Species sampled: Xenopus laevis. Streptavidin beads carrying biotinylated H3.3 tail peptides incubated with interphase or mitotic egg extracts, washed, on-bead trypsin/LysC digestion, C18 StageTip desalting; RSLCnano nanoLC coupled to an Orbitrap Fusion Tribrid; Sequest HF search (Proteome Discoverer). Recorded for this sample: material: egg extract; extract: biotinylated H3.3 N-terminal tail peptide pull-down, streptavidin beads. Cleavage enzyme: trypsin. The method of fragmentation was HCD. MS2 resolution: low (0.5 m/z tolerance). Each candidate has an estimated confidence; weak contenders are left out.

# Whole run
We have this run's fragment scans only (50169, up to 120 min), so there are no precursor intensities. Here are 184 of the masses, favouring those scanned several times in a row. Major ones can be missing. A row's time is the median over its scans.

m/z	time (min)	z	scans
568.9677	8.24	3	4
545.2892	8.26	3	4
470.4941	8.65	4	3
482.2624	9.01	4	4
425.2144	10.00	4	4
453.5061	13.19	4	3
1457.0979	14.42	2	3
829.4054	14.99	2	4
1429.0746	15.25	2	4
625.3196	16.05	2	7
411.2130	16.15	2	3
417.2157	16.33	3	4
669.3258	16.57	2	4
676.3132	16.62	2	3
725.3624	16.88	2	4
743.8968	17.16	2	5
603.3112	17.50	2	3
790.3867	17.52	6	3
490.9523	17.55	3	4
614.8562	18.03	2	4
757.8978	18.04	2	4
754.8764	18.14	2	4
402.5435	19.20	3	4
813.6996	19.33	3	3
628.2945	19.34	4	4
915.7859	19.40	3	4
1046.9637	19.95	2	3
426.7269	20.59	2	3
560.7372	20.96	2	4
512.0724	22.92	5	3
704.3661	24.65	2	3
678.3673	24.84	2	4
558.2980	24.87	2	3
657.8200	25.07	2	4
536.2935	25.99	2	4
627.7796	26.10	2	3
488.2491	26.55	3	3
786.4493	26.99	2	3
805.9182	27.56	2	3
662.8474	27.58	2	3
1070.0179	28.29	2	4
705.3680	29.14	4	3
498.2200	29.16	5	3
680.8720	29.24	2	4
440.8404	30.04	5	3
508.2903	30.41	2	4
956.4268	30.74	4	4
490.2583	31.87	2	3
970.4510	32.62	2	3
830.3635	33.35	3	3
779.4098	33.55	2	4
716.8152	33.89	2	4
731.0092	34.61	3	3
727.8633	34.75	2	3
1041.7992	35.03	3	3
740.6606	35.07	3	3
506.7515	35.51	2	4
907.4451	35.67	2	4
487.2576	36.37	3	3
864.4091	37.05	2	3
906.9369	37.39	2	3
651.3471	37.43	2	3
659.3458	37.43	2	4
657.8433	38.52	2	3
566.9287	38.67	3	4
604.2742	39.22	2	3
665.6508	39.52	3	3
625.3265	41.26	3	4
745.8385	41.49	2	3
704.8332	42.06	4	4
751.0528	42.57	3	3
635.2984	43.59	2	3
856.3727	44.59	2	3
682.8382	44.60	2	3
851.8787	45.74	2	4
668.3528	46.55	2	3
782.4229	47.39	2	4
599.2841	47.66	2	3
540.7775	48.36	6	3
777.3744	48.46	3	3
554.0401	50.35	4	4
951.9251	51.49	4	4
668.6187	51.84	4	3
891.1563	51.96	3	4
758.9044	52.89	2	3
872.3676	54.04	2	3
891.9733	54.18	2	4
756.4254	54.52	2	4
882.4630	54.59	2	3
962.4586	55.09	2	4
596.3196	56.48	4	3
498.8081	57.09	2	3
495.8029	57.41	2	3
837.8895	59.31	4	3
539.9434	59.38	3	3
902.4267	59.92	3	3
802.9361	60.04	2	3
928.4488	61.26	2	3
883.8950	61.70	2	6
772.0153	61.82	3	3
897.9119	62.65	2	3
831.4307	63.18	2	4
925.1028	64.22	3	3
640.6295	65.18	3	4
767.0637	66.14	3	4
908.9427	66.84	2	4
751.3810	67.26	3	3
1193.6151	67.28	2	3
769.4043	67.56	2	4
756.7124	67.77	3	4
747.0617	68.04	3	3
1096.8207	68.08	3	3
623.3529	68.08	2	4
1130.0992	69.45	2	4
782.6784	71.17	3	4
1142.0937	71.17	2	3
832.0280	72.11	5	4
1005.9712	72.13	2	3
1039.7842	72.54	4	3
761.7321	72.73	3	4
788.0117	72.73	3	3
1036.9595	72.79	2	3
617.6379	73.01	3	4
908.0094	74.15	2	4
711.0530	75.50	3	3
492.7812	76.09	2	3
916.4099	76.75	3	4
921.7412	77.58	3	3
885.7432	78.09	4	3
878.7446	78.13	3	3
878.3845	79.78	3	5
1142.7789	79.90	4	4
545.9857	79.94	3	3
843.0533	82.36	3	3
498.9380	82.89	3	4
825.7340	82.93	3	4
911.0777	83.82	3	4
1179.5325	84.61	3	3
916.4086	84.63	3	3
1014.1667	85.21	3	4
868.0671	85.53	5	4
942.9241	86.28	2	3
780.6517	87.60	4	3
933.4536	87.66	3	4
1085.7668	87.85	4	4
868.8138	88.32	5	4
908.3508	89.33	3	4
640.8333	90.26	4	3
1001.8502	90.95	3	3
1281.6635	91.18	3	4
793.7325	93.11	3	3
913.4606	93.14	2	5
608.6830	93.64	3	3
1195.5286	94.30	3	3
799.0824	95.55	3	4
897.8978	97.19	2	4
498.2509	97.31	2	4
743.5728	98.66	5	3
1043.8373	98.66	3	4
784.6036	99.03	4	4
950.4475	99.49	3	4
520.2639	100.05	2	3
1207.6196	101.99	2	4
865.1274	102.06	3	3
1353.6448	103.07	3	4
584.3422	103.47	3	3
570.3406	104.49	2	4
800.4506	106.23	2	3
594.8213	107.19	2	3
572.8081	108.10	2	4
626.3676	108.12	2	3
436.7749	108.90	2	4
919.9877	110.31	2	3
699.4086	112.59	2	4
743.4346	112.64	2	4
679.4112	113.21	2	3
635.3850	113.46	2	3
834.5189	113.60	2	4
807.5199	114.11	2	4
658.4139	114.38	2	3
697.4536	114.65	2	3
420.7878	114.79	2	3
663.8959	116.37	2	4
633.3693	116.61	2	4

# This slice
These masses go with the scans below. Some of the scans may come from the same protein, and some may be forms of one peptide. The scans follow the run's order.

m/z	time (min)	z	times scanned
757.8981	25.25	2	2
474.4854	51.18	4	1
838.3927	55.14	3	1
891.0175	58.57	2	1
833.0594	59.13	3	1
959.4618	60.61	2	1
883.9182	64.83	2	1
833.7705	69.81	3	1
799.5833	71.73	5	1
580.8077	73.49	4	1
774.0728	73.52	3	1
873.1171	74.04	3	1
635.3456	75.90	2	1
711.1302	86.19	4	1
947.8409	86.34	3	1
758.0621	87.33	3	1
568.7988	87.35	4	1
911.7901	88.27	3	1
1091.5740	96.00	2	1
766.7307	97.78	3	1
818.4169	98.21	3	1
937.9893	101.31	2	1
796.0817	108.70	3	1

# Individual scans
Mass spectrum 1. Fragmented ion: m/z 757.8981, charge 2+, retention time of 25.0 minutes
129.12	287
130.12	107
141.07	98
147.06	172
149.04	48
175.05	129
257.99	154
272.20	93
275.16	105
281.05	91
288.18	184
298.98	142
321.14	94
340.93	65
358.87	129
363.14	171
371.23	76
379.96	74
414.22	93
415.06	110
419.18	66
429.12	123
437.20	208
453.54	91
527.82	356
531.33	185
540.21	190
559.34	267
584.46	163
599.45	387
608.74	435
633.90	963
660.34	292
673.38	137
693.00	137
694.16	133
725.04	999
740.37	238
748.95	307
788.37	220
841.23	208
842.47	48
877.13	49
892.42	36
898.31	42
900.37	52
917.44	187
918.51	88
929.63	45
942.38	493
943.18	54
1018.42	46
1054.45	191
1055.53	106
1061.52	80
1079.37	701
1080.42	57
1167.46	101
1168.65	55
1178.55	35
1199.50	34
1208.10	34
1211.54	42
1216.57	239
Assignment: unassigned

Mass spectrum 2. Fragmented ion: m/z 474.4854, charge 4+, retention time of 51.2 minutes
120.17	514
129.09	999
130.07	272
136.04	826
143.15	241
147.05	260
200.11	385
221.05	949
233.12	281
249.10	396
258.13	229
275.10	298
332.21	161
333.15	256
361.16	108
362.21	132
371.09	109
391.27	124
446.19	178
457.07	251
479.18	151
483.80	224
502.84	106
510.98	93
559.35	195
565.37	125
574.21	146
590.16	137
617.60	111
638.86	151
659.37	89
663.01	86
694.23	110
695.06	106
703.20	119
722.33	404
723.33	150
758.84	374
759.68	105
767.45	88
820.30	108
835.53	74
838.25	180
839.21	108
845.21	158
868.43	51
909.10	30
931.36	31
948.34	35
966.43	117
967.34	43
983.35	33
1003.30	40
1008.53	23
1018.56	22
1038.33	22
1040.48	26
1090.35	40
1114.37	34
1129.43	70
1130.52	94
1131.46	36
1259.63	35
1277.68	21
Assignment: TFLQEFYKDDEFGKK
ID confidence: 99%
Next best: none in contention
From: DNA replication licensing factor mcm7-B (mcm7-b, Q7ZXB1)
Peaks accounted for:
ion	m/z
y1-H2O	129.09
a2	221.05
imm Y	136.04
imm F	120.17
b2	249.10
y12-H2O(2+) or y12-NH3(2+)	758.84
y2	275.10
y1	147.05
y2-NH3	258.13
y8(2+)	483.80
y7	838.25
y3	332.21
y4	479.18
y10(2+)	638.86
y6	723.33
b3 or y6(2+)	362.21
y9(2+)	565.37
y11(2+)	703.20
y8	966.43
y11-H2O(2+)	694.23
y7-H2O	820.30
y7 13C	839.21
y12(2+)	767.45
y9	1129.43
y8 13C	967.34
y8-H2O	948.34
b8-NH3	1040.48

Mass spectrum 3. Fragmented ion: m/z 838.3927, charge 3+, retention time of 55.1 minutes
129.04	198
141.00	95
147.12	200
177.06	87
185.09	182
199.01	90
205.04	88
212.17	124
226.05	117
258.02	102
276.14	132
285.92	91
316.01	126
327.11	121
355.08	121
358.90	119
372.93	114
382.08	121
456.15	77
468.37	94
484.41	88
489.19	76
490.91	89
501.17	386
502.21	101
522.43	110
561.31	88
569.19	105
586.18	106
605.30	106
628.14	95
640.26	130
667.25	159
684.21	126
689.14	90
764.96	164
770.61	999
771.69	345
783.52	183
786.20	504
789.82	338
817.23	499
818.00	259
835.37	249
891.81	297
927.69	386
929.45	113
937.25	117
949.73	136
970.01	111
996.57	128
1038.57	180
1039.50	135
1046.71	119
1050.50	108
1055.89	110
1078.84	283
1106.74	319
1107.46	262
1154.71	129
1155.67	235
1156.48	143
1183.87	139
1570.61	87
Assignment: M(ox)GPGGDEALVGEEVPRDWTPQEK
ID confidence: 99%
Next best: none in contention
From: Programmed cell death protein 4 (MGC69154, A0A8J1LID9)
Peaks accounted for:
ion	m/z
y21(3+)	770.61
y13(2+)	786.20
y16(2+)	927.69
y4	501.17
y22(3+) or b22(3+)	789.82
y20(2+)	1106.74
y15(2+)	891.81
y14(2+)	835.37
y1	147.12
y1-H2O	129.04
b22(2+) or y22(2+)	1183.87
y2	276.14
b4	358.90
b20(2+)	1055.89
y2-H2O	258.02
y4 13C	502.21
b2	205.04
a2	177.06
y13	1570.61
y11-H2O(3+)	456.15

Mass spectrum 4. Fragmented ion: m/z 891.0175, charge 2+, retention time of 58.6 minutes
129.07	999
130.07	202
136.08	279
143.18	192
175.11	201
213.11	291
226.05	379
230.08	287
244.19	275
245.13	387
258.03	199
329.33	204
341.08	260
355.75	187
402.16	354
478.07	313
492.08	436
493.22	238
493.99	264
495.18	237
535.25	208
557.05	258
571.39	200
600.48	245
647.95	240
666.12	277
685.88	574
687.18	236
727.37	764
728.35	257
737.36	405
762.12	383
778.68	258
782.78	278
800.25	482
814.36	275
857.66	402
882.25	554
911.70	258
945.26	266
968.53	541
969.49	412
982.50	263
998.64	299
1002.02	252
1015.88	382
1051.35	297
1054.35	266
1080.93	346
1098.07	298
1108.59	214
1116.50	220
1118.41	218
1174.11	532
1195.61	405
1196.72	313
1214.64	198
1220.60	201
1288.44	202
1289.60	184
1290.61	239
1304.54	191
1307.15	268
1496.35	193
Assignment: KTVEQNIQLPAALLSR
ID confidence: 90%
Next best: none in contention
From: DNA replication licensing factor mcm7-B (mcm7-b, Q7ZXB1) (or a close relative)
Peaks accounted for:
ion	m/z
y7	727.37
precursor-H2O(2+)	882.25
y9	968.53
y9 13C	969.49
y11	1195.61
y11 13C	1196.72
b2-NH3	213.11
b2	230.08
b9	1054.35
y7 13C	728.35
b3	329.33
y1	175.11

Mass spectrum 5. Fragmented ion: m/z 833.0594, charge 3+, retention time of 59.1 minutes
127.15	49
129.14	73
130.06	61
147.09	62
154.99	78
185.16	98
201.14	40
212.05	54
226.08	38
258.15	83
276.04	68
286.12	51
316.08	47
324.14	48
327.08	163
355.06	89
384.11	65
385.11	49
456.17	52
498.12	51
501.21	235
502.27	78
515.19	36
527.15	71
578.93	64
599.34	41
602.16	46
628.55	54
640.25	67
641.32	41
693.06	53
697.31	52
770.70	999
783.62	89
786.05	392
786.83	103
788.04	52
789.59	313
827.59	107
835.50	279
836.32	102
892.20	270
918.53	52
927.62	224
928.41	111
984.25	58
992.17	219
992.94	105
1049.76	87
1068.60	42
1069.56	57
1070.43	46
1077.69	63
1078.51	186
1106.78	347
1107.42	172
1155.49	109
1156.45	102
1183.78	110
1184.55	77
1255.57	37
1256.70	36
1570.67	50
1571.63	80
Compared with scan 3, the neutral mass is about 16.00 Da lighter. The peaks in common include scan 3's y4, y13, y13(2+), y14(2+), y15(2+), y16(2+), y20(2+) and y21(3+).
Assignment: MGPGGDEALVGEEVPRDWTPQEK
ID confidence: 99%
Next best: none in contention
From: Programmed cell death protein 4 (MGC69154, A0A8J1LID9)
Peaks accounted for:
ion	m/z
y21(3+)	770.70
y13(2+)	786.05
y20(2+)	1106.78
y22(3+)	789.59
y14(2+)	835.50
y15(2+)	892.20
y4	501.21
y16(2+)	927.62
y17(2+)	992.17
y19(2+)	1078.51
y22(2+)	1183.78
y21(2+)	1155.49
y18(2+)	1049.76
y4 13C	502.27
y1-H2O	129.14
y2	276.04
y9(2+)	578.93
y1	147.09
b11	984.25
y10(2+)	628.55
y11(2+)	693.06
b8-H2O	697.31
y16-H2O(2+)	918.53
b3	286.12
y13	1570.67
y5	602.16
y10	1255.57
b6	515.19
y10 13C	1256.70

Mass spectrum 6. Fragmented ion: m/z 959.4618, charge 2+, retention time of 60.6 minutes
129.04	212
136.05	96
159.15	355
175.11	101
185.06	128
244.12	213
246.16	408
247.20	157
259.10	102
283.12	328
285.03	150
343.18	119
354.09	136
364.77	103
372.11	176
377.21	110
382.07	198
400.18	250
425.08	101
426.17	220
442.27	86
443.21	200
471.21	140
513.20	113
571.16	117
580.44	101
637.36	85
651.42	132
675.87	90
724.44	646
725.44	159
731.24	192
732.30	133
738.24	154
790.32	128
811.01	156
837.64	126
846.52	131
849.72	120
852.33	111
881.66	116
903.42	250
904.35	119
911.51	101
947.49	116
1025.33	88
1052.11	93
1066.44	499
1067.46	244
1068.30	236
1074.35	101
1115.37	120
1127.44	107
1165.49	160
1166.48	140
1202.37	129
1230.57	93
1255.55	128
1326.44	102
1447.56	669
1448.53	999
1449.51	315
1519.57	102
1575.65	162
Assignment: GVWGAPGQVYGDQELDAR
ID confidence: 99%
Next best: none in contention
From: Programmed cell death protein 4 (MGC69154, A0A8J1LID9)
Peaks accounted for:
ion	m/z
y13	1447.56
y13(2+)	724.44
y9	1066.44
y2	246.16
imm W	159.15
y8	903.42
b4	400.18
y9 13C	1067.46
a2	129.04
a5	443.21
b4-H2O	382.07
y6	731.24
a4	372.11
y15	1575.65
y10	1165.49
y10 13C	1166.48
b5	471.21
y8 13C	904.35
b3	343.18
y16(2+)	881.66
b9	852.33
y1	175.11
imm Y	136.05
y12(2+)	675.87

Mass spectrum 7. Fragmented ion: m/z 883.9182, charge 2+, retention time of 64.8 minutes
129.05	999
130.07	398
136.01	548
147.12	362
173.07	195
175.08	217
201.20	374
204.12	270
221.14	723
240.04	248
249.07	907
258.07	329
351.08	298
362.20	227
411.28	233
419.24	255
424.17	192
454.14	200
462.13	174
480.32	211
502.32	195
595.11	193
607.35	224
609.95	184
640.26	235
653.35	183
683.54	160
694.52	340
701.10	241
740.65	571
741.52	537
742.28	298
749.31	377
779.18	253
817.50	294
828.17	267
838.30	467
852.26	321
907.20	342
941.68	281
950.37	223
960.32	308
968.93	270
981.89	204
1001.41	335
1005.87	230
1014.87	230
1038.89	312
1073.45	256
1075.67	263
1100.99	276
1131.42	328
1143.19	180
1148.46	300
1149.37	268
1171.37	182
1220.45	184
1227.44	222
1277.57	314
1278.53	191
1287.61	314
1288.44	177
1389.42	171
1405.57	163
Compared with scan 2, the neutral mass is about 128.09 Da lighter. Recurring here: scan 2's b2 and y1. Shifted by that mass: that scan's y3 to 204.12 (y2 here), y4 to 351.08 (y3 here), y6 to 595.11 (y5 here), y8 to 838.30 (y7 here), y9 to 1001.41 (y8 here).
Assignment: TFLQEFYKDDEFGK
ID confidence: 99%
Next best: none in contention
From: DNA replication licensing factor mcm7-B (mcm7-b, Q7ZXB1)
Peaks accounted for:
ion	m/z
y1-H2O	129.05
b2	249.07
a2	221.14
imm Y	136.01
y7	838.30
b6-NH3	749.31
y1	147.12
y8	1001.41
y9-NH3	1131.42
b10	1287.61
y10	1277.57
y9	1148.46
y3	351.08
y2	204.12
y9 13C	1149.37
b3	362.20
y4	480.32
y5	595.11
y10 13C	1278.53
b10 13C	1288.44
y4-H2O or a4	462.13
y11	1405.57

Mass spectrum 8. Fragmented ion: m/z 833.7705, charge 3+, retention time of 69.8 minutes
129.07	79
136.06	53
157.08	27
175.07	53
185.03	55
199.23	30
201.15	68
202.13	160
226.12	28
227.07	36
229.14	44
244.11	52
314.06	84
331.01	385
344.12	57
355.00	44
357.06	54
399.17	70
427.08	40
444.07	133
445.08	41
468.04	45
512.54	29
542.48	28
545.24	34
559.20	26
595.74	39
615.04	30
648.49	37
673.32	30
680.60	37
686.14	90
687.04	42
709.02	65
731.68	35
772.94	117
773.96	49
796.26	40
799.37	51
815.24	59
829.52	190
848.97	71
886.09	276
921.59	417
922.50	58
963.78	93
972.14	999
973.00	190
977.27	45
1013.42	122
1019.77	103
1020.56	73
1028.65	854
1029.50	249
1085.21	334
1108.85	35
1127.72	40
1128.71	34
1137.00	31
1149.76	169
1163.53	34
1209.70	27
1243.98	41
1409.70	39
Assignment: SNEILTAIIQGMRKEEPSNNVR
ID confidence: 99%
Next best: none in contention
From: Importin subunit beta (kpnb1, P52297)
Peaks accounted for:
ion	m/z
y17(2+)	972.14
y18(2+)	1028.65
y16(2+)	921.59
b3	331.01
y19(2+)	1085.21
y15(2+)	886.09
y14(2+)	829.52
y20(2+)	1149.76
b2	202.13
b4	444.07
y13(2+)	772.94
y18-H2O(2+) or y18-NH3(2+)	1019.77
y6 or y18(3+)	686.14
b3-NH3	314.06
y7	815.24
b2-NH3	185.03
y1	175.07
b4 13C	445.08
b4-NH3	427.08
b13-H2O	1409.70

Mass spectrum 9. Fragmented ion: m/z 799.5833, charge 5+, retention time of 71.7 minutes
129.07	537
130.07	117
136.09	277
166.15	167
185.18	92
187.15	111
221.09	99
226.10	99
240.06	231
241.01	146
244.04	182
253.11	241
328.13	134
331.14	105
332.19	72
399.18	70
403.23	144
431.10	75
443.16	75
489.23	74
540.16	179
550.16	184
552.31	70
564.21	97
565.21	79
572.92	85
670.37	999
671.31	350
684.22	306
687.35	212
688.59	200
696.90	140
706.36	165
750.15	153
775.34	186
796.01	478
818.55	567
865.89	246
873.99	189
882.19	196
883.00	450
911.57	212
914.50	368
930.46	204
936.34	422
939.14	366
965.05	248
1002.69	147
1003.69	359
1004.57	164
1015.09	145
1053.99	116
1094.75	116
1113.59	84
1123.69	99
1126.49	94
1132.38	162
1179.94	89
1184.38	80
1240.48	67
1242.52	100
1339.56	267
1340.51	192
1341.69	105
Assignment: unassigned

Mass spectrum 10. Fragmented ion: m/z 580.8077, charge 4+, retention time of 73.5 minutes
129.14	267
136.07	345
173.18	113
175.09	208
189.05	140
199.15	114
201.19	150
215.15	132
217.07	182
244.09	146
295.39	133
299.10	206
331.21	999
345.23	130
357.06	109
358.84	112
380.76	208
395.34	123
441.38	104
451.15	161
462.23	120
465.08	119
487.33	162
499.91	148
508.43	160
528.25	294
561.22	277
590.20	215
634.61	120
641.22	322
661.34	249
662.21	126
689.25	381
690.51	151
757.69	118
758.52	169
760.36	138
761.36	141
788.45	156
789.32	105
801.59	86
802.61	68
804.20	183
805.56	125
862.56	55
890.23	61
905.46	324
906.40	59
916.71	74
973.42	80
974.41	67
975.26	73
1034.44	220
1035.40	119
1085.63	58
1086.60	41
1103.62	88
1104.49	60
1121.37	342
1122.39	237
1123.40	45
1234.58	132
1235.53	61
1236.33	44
Assignment: TGFRQVVQGLLSETYLESHR
ID confidence: 99%
Next best: none in contention
From: DNA replication licensing factor mcm7-B (mcm7-b, Q7ZXB1)
Peaks accounted for:
ion	m/z
b6	689.25
imm Y	136.07
y9	1121.37
y7	905.46
y5	641.22
y4	528.25
y9(2+)	561.22
a6	661.34
y9 13C	1122.39
y8	1034.44
b5	590.20
y1	175.09
y6	804.20
b9(2+)	487.33
b7	788.45
a7	760.36
y10	1234.58
b6(2+)	345.23
b4	462.23
y8 13C	1035.40
b9	973.42
y10 13C	1235.53
y7 13C	906.40

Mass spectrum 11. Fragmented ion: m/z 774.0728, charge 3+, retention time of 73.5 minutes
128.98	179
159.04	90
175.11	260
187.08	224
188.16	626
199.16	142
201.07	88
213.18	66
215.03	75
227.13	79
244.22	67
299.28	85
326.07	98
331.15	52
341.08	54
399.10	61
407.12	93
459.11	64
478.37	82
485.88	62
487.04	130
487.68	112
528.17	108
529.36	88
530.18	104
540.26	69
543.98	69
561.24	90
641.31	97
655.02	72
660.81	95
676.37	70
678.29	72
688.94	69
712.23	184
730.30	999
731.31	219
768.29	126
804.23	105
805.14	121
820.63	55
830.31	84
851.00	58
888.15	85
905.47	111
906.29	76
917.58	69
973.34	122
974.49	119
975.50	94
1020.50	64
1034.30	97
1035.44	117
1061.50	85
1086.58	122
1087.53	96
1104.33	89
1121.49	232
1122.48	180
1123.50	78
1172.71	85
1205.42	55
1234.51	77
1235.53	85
Same neutral mass as scan 10, in a different charge state and at about the same time. Recurring here: scan 10's y4, y5, y6, y7, y8, y9, y9(2+) and y10.
Assignment: TGFRQVVQGLLSETYLESHR
ID confidence: 99%
Next best: none in contention
From: DNA replication licensing factor mcm7-B (mcm7-b, Q7ZXB1)
Peaks accounted for:
ion	m/z
y1	175.11
y9	1121.49
y9 13C	1122.48
precursor-H2O(3+)	768.29
b10	1086.58
b9	973.34
y7	905.47
y4	528.17
y6	804.23
y5	641.31
y8	1034.30
b10 13C	1087.53
y9(2+)	561.24
b2	159.04
y10	1234.51
y7 13C	906.29
b10(2+)	543.98
y3	399.10

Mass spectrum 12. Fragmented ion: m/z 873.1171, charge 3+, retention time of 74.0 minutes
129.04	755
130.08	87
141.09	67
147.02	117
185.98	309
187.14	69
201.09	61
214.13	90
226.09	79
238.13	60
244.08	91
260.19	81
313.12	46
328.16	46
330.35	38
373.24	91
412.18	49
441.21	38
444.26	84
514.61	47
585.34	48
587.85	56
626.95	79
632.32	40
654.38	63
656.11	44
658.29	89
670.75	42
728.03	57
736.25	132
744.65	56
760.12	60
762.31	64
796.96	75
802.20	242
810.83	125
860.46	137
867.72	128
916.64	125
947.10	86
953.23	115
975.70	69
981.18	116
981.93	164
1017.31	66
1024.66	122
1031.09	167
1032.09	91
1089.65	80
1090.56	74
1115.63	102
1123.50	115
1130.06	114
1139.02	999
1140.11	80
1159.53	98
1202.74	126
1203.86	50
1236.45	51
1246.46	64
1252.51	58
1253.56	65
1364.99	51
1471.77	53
Assignment: NVKPMVQEYFEHGDTGEVIALLK
ID confidence: 99%
Next best: none in contention
From: Programmed cell death protein 4 (MGC69154, A0A8J1LID9)
Peaks accounted for:
ion	m/z
y20(2+)	1139.02
y1-H2O	129.04
a2	185.98
y21(3+)	802.20
b18(2+)	1031.09
b17(2+)	981.93
y21(2+)	1202.74
y18(2+)	1024.66
y1	147.02
b20(2+)	1123.50
y20-NH3(2+) or y20-H2O(2+)	1130.06
y11	1115.63
y3	373.24
b2	214.13
y4	444.26
y2	260.19
b9	1089.65
y12(2+)	626.95

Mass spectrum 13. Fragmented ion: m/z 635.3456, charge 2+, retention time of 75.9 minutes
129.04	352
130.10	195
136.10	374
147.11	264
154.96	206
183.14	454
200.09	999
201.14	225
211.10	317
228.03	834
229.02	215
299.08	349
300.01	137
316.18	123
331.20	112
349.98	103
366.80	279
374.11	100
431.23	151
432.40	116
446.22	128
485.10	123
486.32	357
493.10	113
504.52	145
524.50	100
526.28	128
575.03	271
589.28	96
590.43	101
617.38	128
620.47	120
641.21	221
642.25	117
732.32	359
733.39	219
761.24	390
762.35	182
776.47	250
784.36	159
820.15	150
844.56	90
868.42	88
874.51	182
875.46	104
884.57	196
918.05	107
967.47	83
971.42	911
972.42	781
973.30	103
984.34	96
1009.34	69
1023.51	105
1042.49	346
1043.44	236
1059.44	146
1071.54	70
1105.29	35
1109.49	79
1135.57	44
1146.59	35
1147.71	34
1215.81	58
Assignment: NLAPIWEDLAK
ID confidence: 99%
Next best: none in contention
From: Thioredoxin domain-containing protein 5 (txndc5.S, A0A1L8FS49)
Peaks accounted for:
ion	m/z
a2	200.09
y8	971.42
b2	228.03
y6	761.24
y8(2+)	486.32
y1-H2O	129.04
b3	299.08
y9	1042.49
b2-NH3	211.10
y1	147.11
y9 13C	1043.44
y6 13C	762.35
y7	874.51
y4	446.22
y3	331.20
y7 13C	875.46

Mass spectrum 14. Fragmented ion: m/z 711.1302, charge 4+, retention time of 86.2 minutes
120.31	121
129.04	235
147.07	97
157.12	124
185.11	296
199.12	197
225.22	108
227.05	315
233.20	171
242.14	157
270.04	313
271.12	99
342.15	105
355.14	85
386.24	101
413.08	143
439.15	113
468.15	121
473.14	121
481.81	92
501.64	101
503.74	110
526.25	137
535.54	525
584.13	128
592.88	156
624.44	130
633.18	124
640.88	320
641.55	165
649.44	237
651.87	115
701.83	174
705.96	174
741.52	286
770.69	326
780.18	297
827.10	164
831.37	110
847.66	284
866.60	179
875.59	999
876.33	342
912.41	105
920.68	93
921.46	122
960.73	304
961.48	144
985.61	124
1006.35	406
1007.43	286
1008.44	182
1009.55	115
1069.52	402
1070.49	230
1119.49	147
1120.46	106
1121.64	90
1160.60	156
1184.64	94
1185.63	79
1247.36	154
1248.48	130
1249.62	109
Assignment: AFREEFPELQIAILDPEELKSPAAK
ID confidence: 99%
Next best: none in contention
From: MGC86379 protein (pbdc1.S, Q66IP4)
Peaks accounted for:
ion	m/z
b23(3+)	875.59
y10(2+)	535.54
b8	1006.35
y10	1069.52
b6	780.18
y14(2+)	741.52
b8 13C	1007.43
y12(2+)	649.44
y1-H2O	129.04
y10 13C	1070.49
y13(2+)	705.96
y11(2+)	592.88
b10	1247.36
b9	1119.49
b10 13C	1248.48
b10(2+)	624.44
b5	633.18
y5	473.14
b7(2+)	439.15
b8(2+)	503.74
b9 13C	1120.46
y4	386.24
y1	147.07
y11	1184.64
y11 13C	1185.63

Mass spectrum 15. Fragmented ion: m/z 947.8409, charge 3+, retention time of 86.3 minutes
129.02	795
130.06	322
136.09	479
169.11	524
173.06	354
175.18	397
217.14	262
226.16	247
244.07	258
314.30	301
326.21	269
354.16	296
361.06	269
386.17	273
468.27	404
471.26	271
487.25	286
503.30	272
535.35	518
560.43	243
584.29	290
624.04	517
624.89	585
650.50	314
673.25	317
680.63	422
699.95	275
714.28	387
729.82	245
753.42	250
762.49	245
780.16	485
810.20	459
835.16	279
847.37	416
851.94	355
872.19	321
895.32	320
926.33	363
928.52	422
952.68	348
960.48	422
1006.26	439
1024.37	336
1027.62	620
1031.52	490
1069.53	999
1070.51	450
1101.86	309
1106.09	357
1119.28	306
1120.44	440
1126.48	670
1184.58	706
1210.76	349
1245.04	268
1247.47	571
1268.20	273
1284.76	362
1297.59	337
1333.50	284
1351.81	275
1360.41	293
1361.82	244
Same neutral mass as scan 14, in a different charge state and at about the same time. Shared peaks include that scan's b8, b9, b10, y4, y10, y10(2+) and y11.
Assignment: AFREEFPELQIAILDPEELKSPAAK
ID confidence: 90%
Next best: none in contention
From: MGC86379 protein (pbdc1.S, Q66IP4)
Peaks accounted for:
ion	m/z
y10	1069.53
y1-H2O	129.02
y11	1184.58
b10	1247.47
y10(2+)	535.35
y19(2+)	1031.52
b6 or y21(3+)	780.16
y10 13C	1070.51
b8	1006.26
b11(2+)	680.63
y7	714.28
b22(3+)	851.94
y12	1297.59
b9	1119.28
b11	1360.41
y6-NH3	584.29
y9(2+) or b4-NH3	487.25
y4	386.17
b22-H2O(2+)	1268.20
b9(2+)	560.43

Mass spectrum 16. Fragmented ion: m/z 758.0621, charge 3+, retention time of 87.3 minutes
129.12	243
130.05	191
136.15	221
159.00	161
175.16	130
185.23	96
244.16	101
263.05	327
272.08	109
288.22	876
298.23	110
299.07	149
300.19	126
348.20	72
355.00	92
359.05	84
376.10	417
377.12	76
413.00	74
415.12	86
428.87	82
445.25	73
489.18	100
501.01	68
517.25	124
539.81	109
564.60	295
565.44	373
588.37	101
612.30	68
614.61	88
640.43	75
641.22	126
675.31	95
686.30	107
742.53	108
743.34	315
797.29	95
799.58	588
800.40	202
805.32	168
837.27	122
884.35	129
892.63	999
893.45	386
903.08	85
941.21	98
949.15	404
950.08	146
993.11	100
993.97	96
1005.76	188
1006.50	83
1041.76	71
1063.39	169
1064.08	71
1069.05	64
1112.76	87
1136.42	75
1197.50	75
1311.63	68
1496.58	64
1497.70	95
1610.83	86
Assignment: FDLLWLIQDKPDRDNDLR
ID confidence: 99%
Next best: none in contention
From: DNA replication licensing factor mcm7-B (mcm7-b, Q7ZXB1)
Peaks accounted for:
ion	m/z
y14(2+)	892.63
y2	288.22
y13(2+)	799.58
b3	376.10
y15(2+)	949.15
b2	263.05
y12(2+) or b12(2+)	743.34
y16(2+)	1005.76
y17(2+)	1063.39
imm W	159.00
y1	175.16
y4	517.25
y11(2+)	686.30
b16(2+)	993.11
b4	489.18
b5	675.31
b3 13C	377.12
a3	348.20
y8(2+)	501.01

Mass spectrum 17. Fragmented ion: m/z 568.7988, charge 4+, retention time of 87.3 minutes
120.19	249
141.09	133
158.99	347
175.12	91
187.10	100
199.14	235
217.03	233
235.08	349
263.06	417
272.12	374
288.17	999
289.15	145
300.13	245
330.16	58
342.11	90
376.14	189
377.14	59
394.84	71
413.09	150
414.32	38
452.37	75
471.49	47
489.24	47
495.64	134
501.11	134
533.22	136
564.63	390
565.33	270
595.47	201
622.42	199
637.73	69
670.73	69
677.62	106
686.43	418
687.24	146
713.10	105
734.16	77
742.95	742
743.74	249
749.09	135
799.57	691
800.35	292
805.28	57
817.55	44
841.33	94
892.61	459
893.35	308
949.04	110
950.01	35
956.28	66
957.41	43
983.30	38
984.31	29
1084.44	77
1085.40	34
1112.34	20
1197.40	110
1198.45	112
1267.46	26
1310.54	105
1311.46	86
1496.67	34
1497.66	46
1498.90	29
The same neutral mass as scan 16, in a different charge state and at about the same time. Shared peaks include scan 16's b4, y1, y2, y8(2+), y11(2+), y13(2+), y14(2+) and y15(2+).
Assignment: FDLLWLIQDKPDRDNDLR
ID confidence: 99%
Next best: none in contention
From: DNA replication licensing factor mcm7-B (mcm7-b, Q7ZXB1)
Peaks accounted for:
ion	m/z
y2	288.17
y12(2+) or b12(2+)	742.95
y13(2+)	799.57
y14(2+)	892.61
y11(2+)	686.43
b2	263.06
a2	235.08
imm W	158.99
imm F	120.19
y14(3+)	595.47
y10(2+)	622.42
b3	376.14
y13(3+)	533.22
y12(3+)	495.64
y8(2+)	501.11
y15(2+)	949.04
y1	175.12
y16(3+)	670.73
b3 13C	377.14
b4	489.24
y8-NH3	983.30
y8-NH3 13C	984.31

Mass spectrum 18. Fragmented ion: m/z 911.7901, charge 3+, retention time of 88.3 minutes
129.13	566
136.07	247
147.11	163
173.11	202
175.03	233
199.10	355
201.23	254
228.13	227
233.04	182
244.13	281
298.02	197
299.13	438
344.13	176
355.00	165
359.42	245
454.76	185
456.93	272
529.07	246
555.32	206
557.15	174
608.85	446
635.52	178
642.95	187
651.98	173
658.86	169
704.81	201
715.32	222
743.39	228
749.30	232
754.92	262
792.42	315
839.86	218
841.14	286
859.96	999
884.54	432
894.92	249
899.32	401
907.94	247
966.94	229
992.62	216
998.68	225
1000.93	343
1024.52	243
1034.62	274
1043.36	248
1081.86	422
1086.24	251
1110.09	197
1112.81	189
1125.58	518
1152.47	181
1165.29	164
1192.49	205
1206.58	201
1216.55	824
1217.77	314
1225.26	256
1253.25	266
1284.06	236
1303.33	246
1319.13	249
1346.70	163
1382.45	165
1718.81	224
Assignment: INAWNSDTLPIYEPGLKEVVESCR
ID confidence: 90%
Next best: none in contention
From: UDP-glucose 6-dehydrogenase (XELAEV_18005219mg, A0A974I2P2)
Peaks accounted for:
ion	m/z
y15(2+)	859.96
y11	1216.55
y11(2+)	608.85
b3	299.13
y13(2+)	754.92
imm Y	136.07
y18(2+)	1024.52
y1	175.03
y17(2+)	966.94
b2	228.13
y15	1718.81

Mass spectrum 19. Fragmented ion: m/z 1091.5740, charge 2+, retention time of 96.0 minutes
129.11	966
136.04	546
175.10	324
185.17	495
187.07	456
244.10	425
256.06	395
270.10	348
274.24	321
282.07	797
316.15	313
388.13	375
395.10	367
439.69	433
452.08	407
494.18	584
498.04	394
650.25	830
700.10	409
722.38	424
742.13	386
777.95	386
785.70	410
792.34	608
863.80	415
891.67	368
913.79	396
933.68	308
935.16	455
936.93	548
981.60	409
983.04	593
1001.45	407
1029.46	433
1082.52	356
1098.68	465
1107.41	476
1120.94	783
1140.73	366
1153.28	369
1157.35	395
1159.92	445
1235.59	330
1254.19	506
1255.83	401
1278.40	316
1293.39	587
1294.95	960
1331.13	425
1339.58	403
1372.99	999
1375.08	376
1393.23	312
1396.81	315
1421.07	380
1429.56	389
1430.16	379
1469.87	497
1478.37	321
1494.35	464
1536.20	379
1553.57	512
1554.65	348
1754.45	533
Assignment: VLSLSEGNFDQTVAAGVSFIK
ID confidence: 90%
Next best: none in contention
From: Thioredoxin domain-containing protein 5 (txndc5.S, A0A1L8FS49)
Peaks accounted for:
ion	m/z
y6	650.25
b3-H2O	282.07
y8	792.34
y4	494.18
y15	1553.57
a2	185.17
precursor-H2O(2+)	1082.52
y15 13C	1554.65
y12	1235.59

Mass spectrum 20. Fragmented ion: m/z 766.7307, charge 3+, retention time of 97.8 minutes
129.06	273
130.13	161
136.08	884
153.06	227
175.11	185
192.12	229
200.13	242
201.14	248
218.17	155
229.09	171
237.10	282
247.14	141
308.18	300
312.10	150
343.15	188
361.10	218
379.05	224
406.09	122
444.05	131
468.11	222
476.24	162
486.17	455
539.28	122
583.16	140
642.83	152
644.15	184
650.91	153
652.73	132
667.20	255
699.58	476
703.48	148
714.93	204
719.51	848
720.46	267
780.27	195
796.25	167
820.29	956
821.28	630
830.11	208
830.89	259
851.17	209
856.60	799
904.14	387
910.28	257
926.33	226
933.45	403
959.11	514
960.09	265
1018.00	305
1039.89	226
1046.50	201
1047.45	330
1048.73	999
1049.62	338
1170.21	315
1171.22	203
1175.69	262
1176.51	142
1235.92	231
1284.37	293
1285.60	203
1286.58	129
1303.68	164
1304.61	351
Assignment: YTNLFADAVQELLPQYKER
ID confidence: 99%
Next best: none in contention
From: DNA replication licensing factor mcm7-B (mcm7-b, Q7ZXB1) (or a close relative)
Peaks accounted for:
ion	m/z
y6	820.29
imm Y	136.08
y6 13C	821.28
y7	933.45
y15(2+)	904.14
y17(2+)	1018.00
a2	237.10
y9	1175.69
y14(2+)	830.89
b3	379.05
b3-H2O	361.10
y8	1046.50
y1	175.11
y10	1303.68
y9 13C	1176.51
b2-H2O	247.14
y10(2+)	652.73

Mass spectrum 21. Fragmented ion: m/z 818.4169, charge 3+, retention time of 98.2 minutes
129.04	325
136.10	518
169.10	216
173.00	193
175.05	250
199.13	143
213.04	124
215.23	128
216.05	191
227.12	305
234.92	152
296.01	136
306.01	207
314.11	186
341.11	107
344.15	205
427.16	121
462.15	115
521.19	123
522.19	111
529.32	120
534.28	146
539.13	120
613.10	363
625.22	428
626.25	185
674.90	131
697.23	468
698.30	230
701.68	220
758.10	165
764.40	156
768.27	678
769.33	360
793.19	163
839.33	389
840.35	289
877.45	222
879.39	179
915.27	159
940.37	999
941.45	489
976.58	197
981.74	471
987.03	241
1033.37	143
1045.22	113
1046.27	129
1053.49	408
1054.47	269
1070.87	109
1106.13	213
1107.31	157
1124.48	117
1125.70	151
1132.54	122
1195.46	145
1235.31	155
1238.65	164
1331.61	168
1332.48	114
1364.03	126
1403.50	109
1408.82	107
Assignment: SKQPAIPESLADYLTAAYVEMR
ID confidence: 99%
Next best: none in contention
From: DNA replication licensing factor mcm7-B (mcm7-b, Q7ZXB1)
Peaks accounted for:
ion	m/z
y8	940.37
y6	768.27
imm Y	136.10
y8 13C	941.45
y5	697.23
b6	625.22
y9	1053.49
y7	839.33
y6 13C	769.33
y9 13C	1054.47
y1	175.05
y5 13C	698.30
y12(2+)	701.68
y2	306.01
b3	344.15
b2	216.05
b6 13C	626.25
b17(2+)	879.39
y11	1331.61
y16(2+)	915.27
y4	534.28
b2-NH3	199.13
y11 13C	1332.48

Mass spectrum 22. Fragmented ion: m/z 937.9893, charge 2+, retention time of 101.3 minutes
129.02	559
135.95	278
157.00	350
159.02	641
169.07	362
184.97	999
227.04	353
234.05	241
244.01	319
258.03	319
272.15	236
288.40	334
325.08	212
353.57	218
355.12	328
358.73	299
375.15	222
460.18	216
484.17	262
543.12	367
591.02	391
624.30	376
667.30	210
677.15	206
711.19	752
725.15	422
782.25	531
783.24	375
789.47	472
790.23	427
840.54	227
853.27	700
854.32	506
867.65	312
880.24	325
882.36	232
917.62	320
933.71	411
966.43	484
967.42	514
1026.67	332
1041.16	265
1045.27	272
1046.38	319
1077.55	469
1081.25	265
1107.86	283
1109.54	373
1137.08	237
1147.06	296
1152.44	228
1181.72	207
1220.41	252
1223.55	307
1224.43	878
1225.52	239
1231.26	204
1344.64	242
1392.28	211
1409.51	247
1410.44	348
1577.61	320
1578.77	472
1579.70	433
Assignment: ALIPAWEQLAASFQDSK
ID confidence: 99%
Next best: none in contention
From: Thioredoxin domain-containing protein 5 (txndc5.S, A0A1L8FS49)
Peaks accounted for:
ion	m/z
b2	184.97
y6	711.19
y8	853.27
imm W	159.02
y1-H2O	129.02
y7	782.25
y9	966.43
y14(2+)	789.47
y5 or a6	624.30
a2	157.00
y14	1577.61
y11	1223.55
y9(2+)	484.17
y12	1409.51
y2	234.05
y4-NH3	460.18

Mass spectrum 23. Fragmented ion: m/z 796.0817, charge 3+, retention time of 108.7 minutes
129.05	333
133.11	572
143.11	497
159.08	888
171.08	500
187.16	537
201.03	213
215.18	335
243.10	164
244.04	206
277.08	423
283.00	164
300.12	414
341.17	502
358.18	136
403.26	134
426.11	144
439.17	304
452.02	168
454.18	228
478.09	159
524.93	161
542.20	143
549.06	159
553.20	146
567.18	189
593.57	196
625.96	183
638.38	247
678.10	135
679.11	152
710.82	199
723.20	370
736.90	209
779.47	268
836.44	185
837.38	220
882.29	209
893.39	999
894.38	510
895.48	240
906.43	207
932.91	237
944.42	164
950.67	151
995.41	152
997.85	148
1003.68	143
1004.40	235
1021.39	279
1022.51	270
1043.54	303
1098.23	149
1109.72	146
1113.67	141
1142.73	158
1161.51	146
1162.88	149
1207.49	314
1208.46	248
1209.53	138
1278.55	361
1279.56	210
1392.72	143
Assignment: AVEIEPDQLLAWQGLGNLYEK
ID confidence: 99%
Next best: none in contention
From: Tetratricopeptide repeat protein 37 (ttc37, Q6DFB8)
Peaks accounted for:
ion	m/z
y8	893.39
imm W	159.08
y8 13C	894.38
b2	171.08
a2	143.11
y4(2+)	277.08
b3	300.12
y6	723.20
y11	1278.55
y1-H2O	129.05
y10	1207.49
y3	439.17
y9	1021.39
y10 13C	1208.46
y9-NH3	1004.40
y11 13C	1279.56
b8	882.29
y7	836.44
b9	995.41
b11-H2O	1161.51
b5	542.20

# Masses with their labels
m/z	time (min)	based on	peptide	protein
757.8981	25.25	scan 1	unknown	-
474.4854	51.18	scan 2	TFLQEFYKDDEFGKK	mcm7-b
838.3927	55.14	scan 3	M(ox)GPGGDEALVGEEVPRDWTPQEK	Programmed cell death protein 4 (A0A8J1LID9)
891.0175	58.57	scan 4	KTVEQNIQLPAALLSR	mcm7-b (or a close relative)
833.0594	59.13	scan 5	MGPGGDEALVGEEVPRDWTPQEK	Programmed cell death protein 4 (A0A8J1LID9)
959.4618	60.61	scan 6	GVWGAPGQVYGDQELDAR	Programmed cell death protein 4 (A0A8J1LID9)
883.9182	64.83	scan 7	TFLQEFYKDDEFGK	mcm7-b
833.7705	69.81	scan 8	SNEILTAIIQGMRKEEPSNNVR	kpnb1
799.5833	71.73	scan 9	unknown	-
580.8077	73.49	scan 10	TGFRQVVQGLLSETYLESHR	mcm7-b
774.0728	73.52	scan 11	TGFRQVVQGLLSETYLESHR	mcm7-b
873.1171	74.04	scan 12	NVKPMVQEYFEHGDTGEVIALLK	Programmed cell death protein 4 (A0A8J1LID9)
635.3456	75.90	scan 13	NLAPIWEDLAK	txndc5.S
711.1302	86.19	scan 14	AFREEFPELQIAILDPEELKSPAAK	pbdc1.S
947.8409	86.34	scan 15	AFREEFPELQIAILDPEELKSPAAK	pbdc1.S
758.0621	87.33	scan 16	FDLLWLIQDKPDRDNDLR	mcm7-b
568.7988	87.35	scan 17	FDLLWLIQDKPDRDNDLR	mcm7-b
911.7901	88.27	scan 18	INAWNSDTLPIYEPGLKEVVESCR	UDP-glucose 6-dehydrogenase (A0A974I2P2)
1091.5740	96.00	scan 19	VLSLSEGNFDQTVAAGVSFIK	txndc5.S
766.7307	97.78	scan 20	YTNLFADAVQELLPQYKER	mcm7-b (or a close relative)
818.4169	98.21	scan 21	SKQPAIPESLADYLTAAYVEMR	mcm7-b
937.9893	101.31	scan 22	ALIPAWEQLAASFQDSK	txndc5.S
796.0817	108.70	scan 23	AVEIEPDQLLAWQGLGNLYEK	ttc37

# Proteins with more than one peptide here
- Scans 2, 4, 7, 10, 11, 16, 17, 20 and 21: 7 peptides of DNA replication licensing factor mcm7-B (mcm7-b, Q7ZXB1). These scans cover residues 14-28, 72-90, 282-301, 498-531 and 567-588 of its 720 residues. 2 of the peptides could also come from a close relative.
- Scans 3, 5, 6 and 12: 3 peptides of Programmed cell death protein 4 (MGC69154, A0A8J1LID9). These scans cover residues 51-73, 139-156 and 185-207 of its 484 residues.
- Scans 13, 19 and 22: 3 peptides of Thioredoxin domain-containing protein 5 (txndc5.S, A0A1L8FS49). These scans cover residues 195-211, 296-316 and 327-337 of its 404 residues.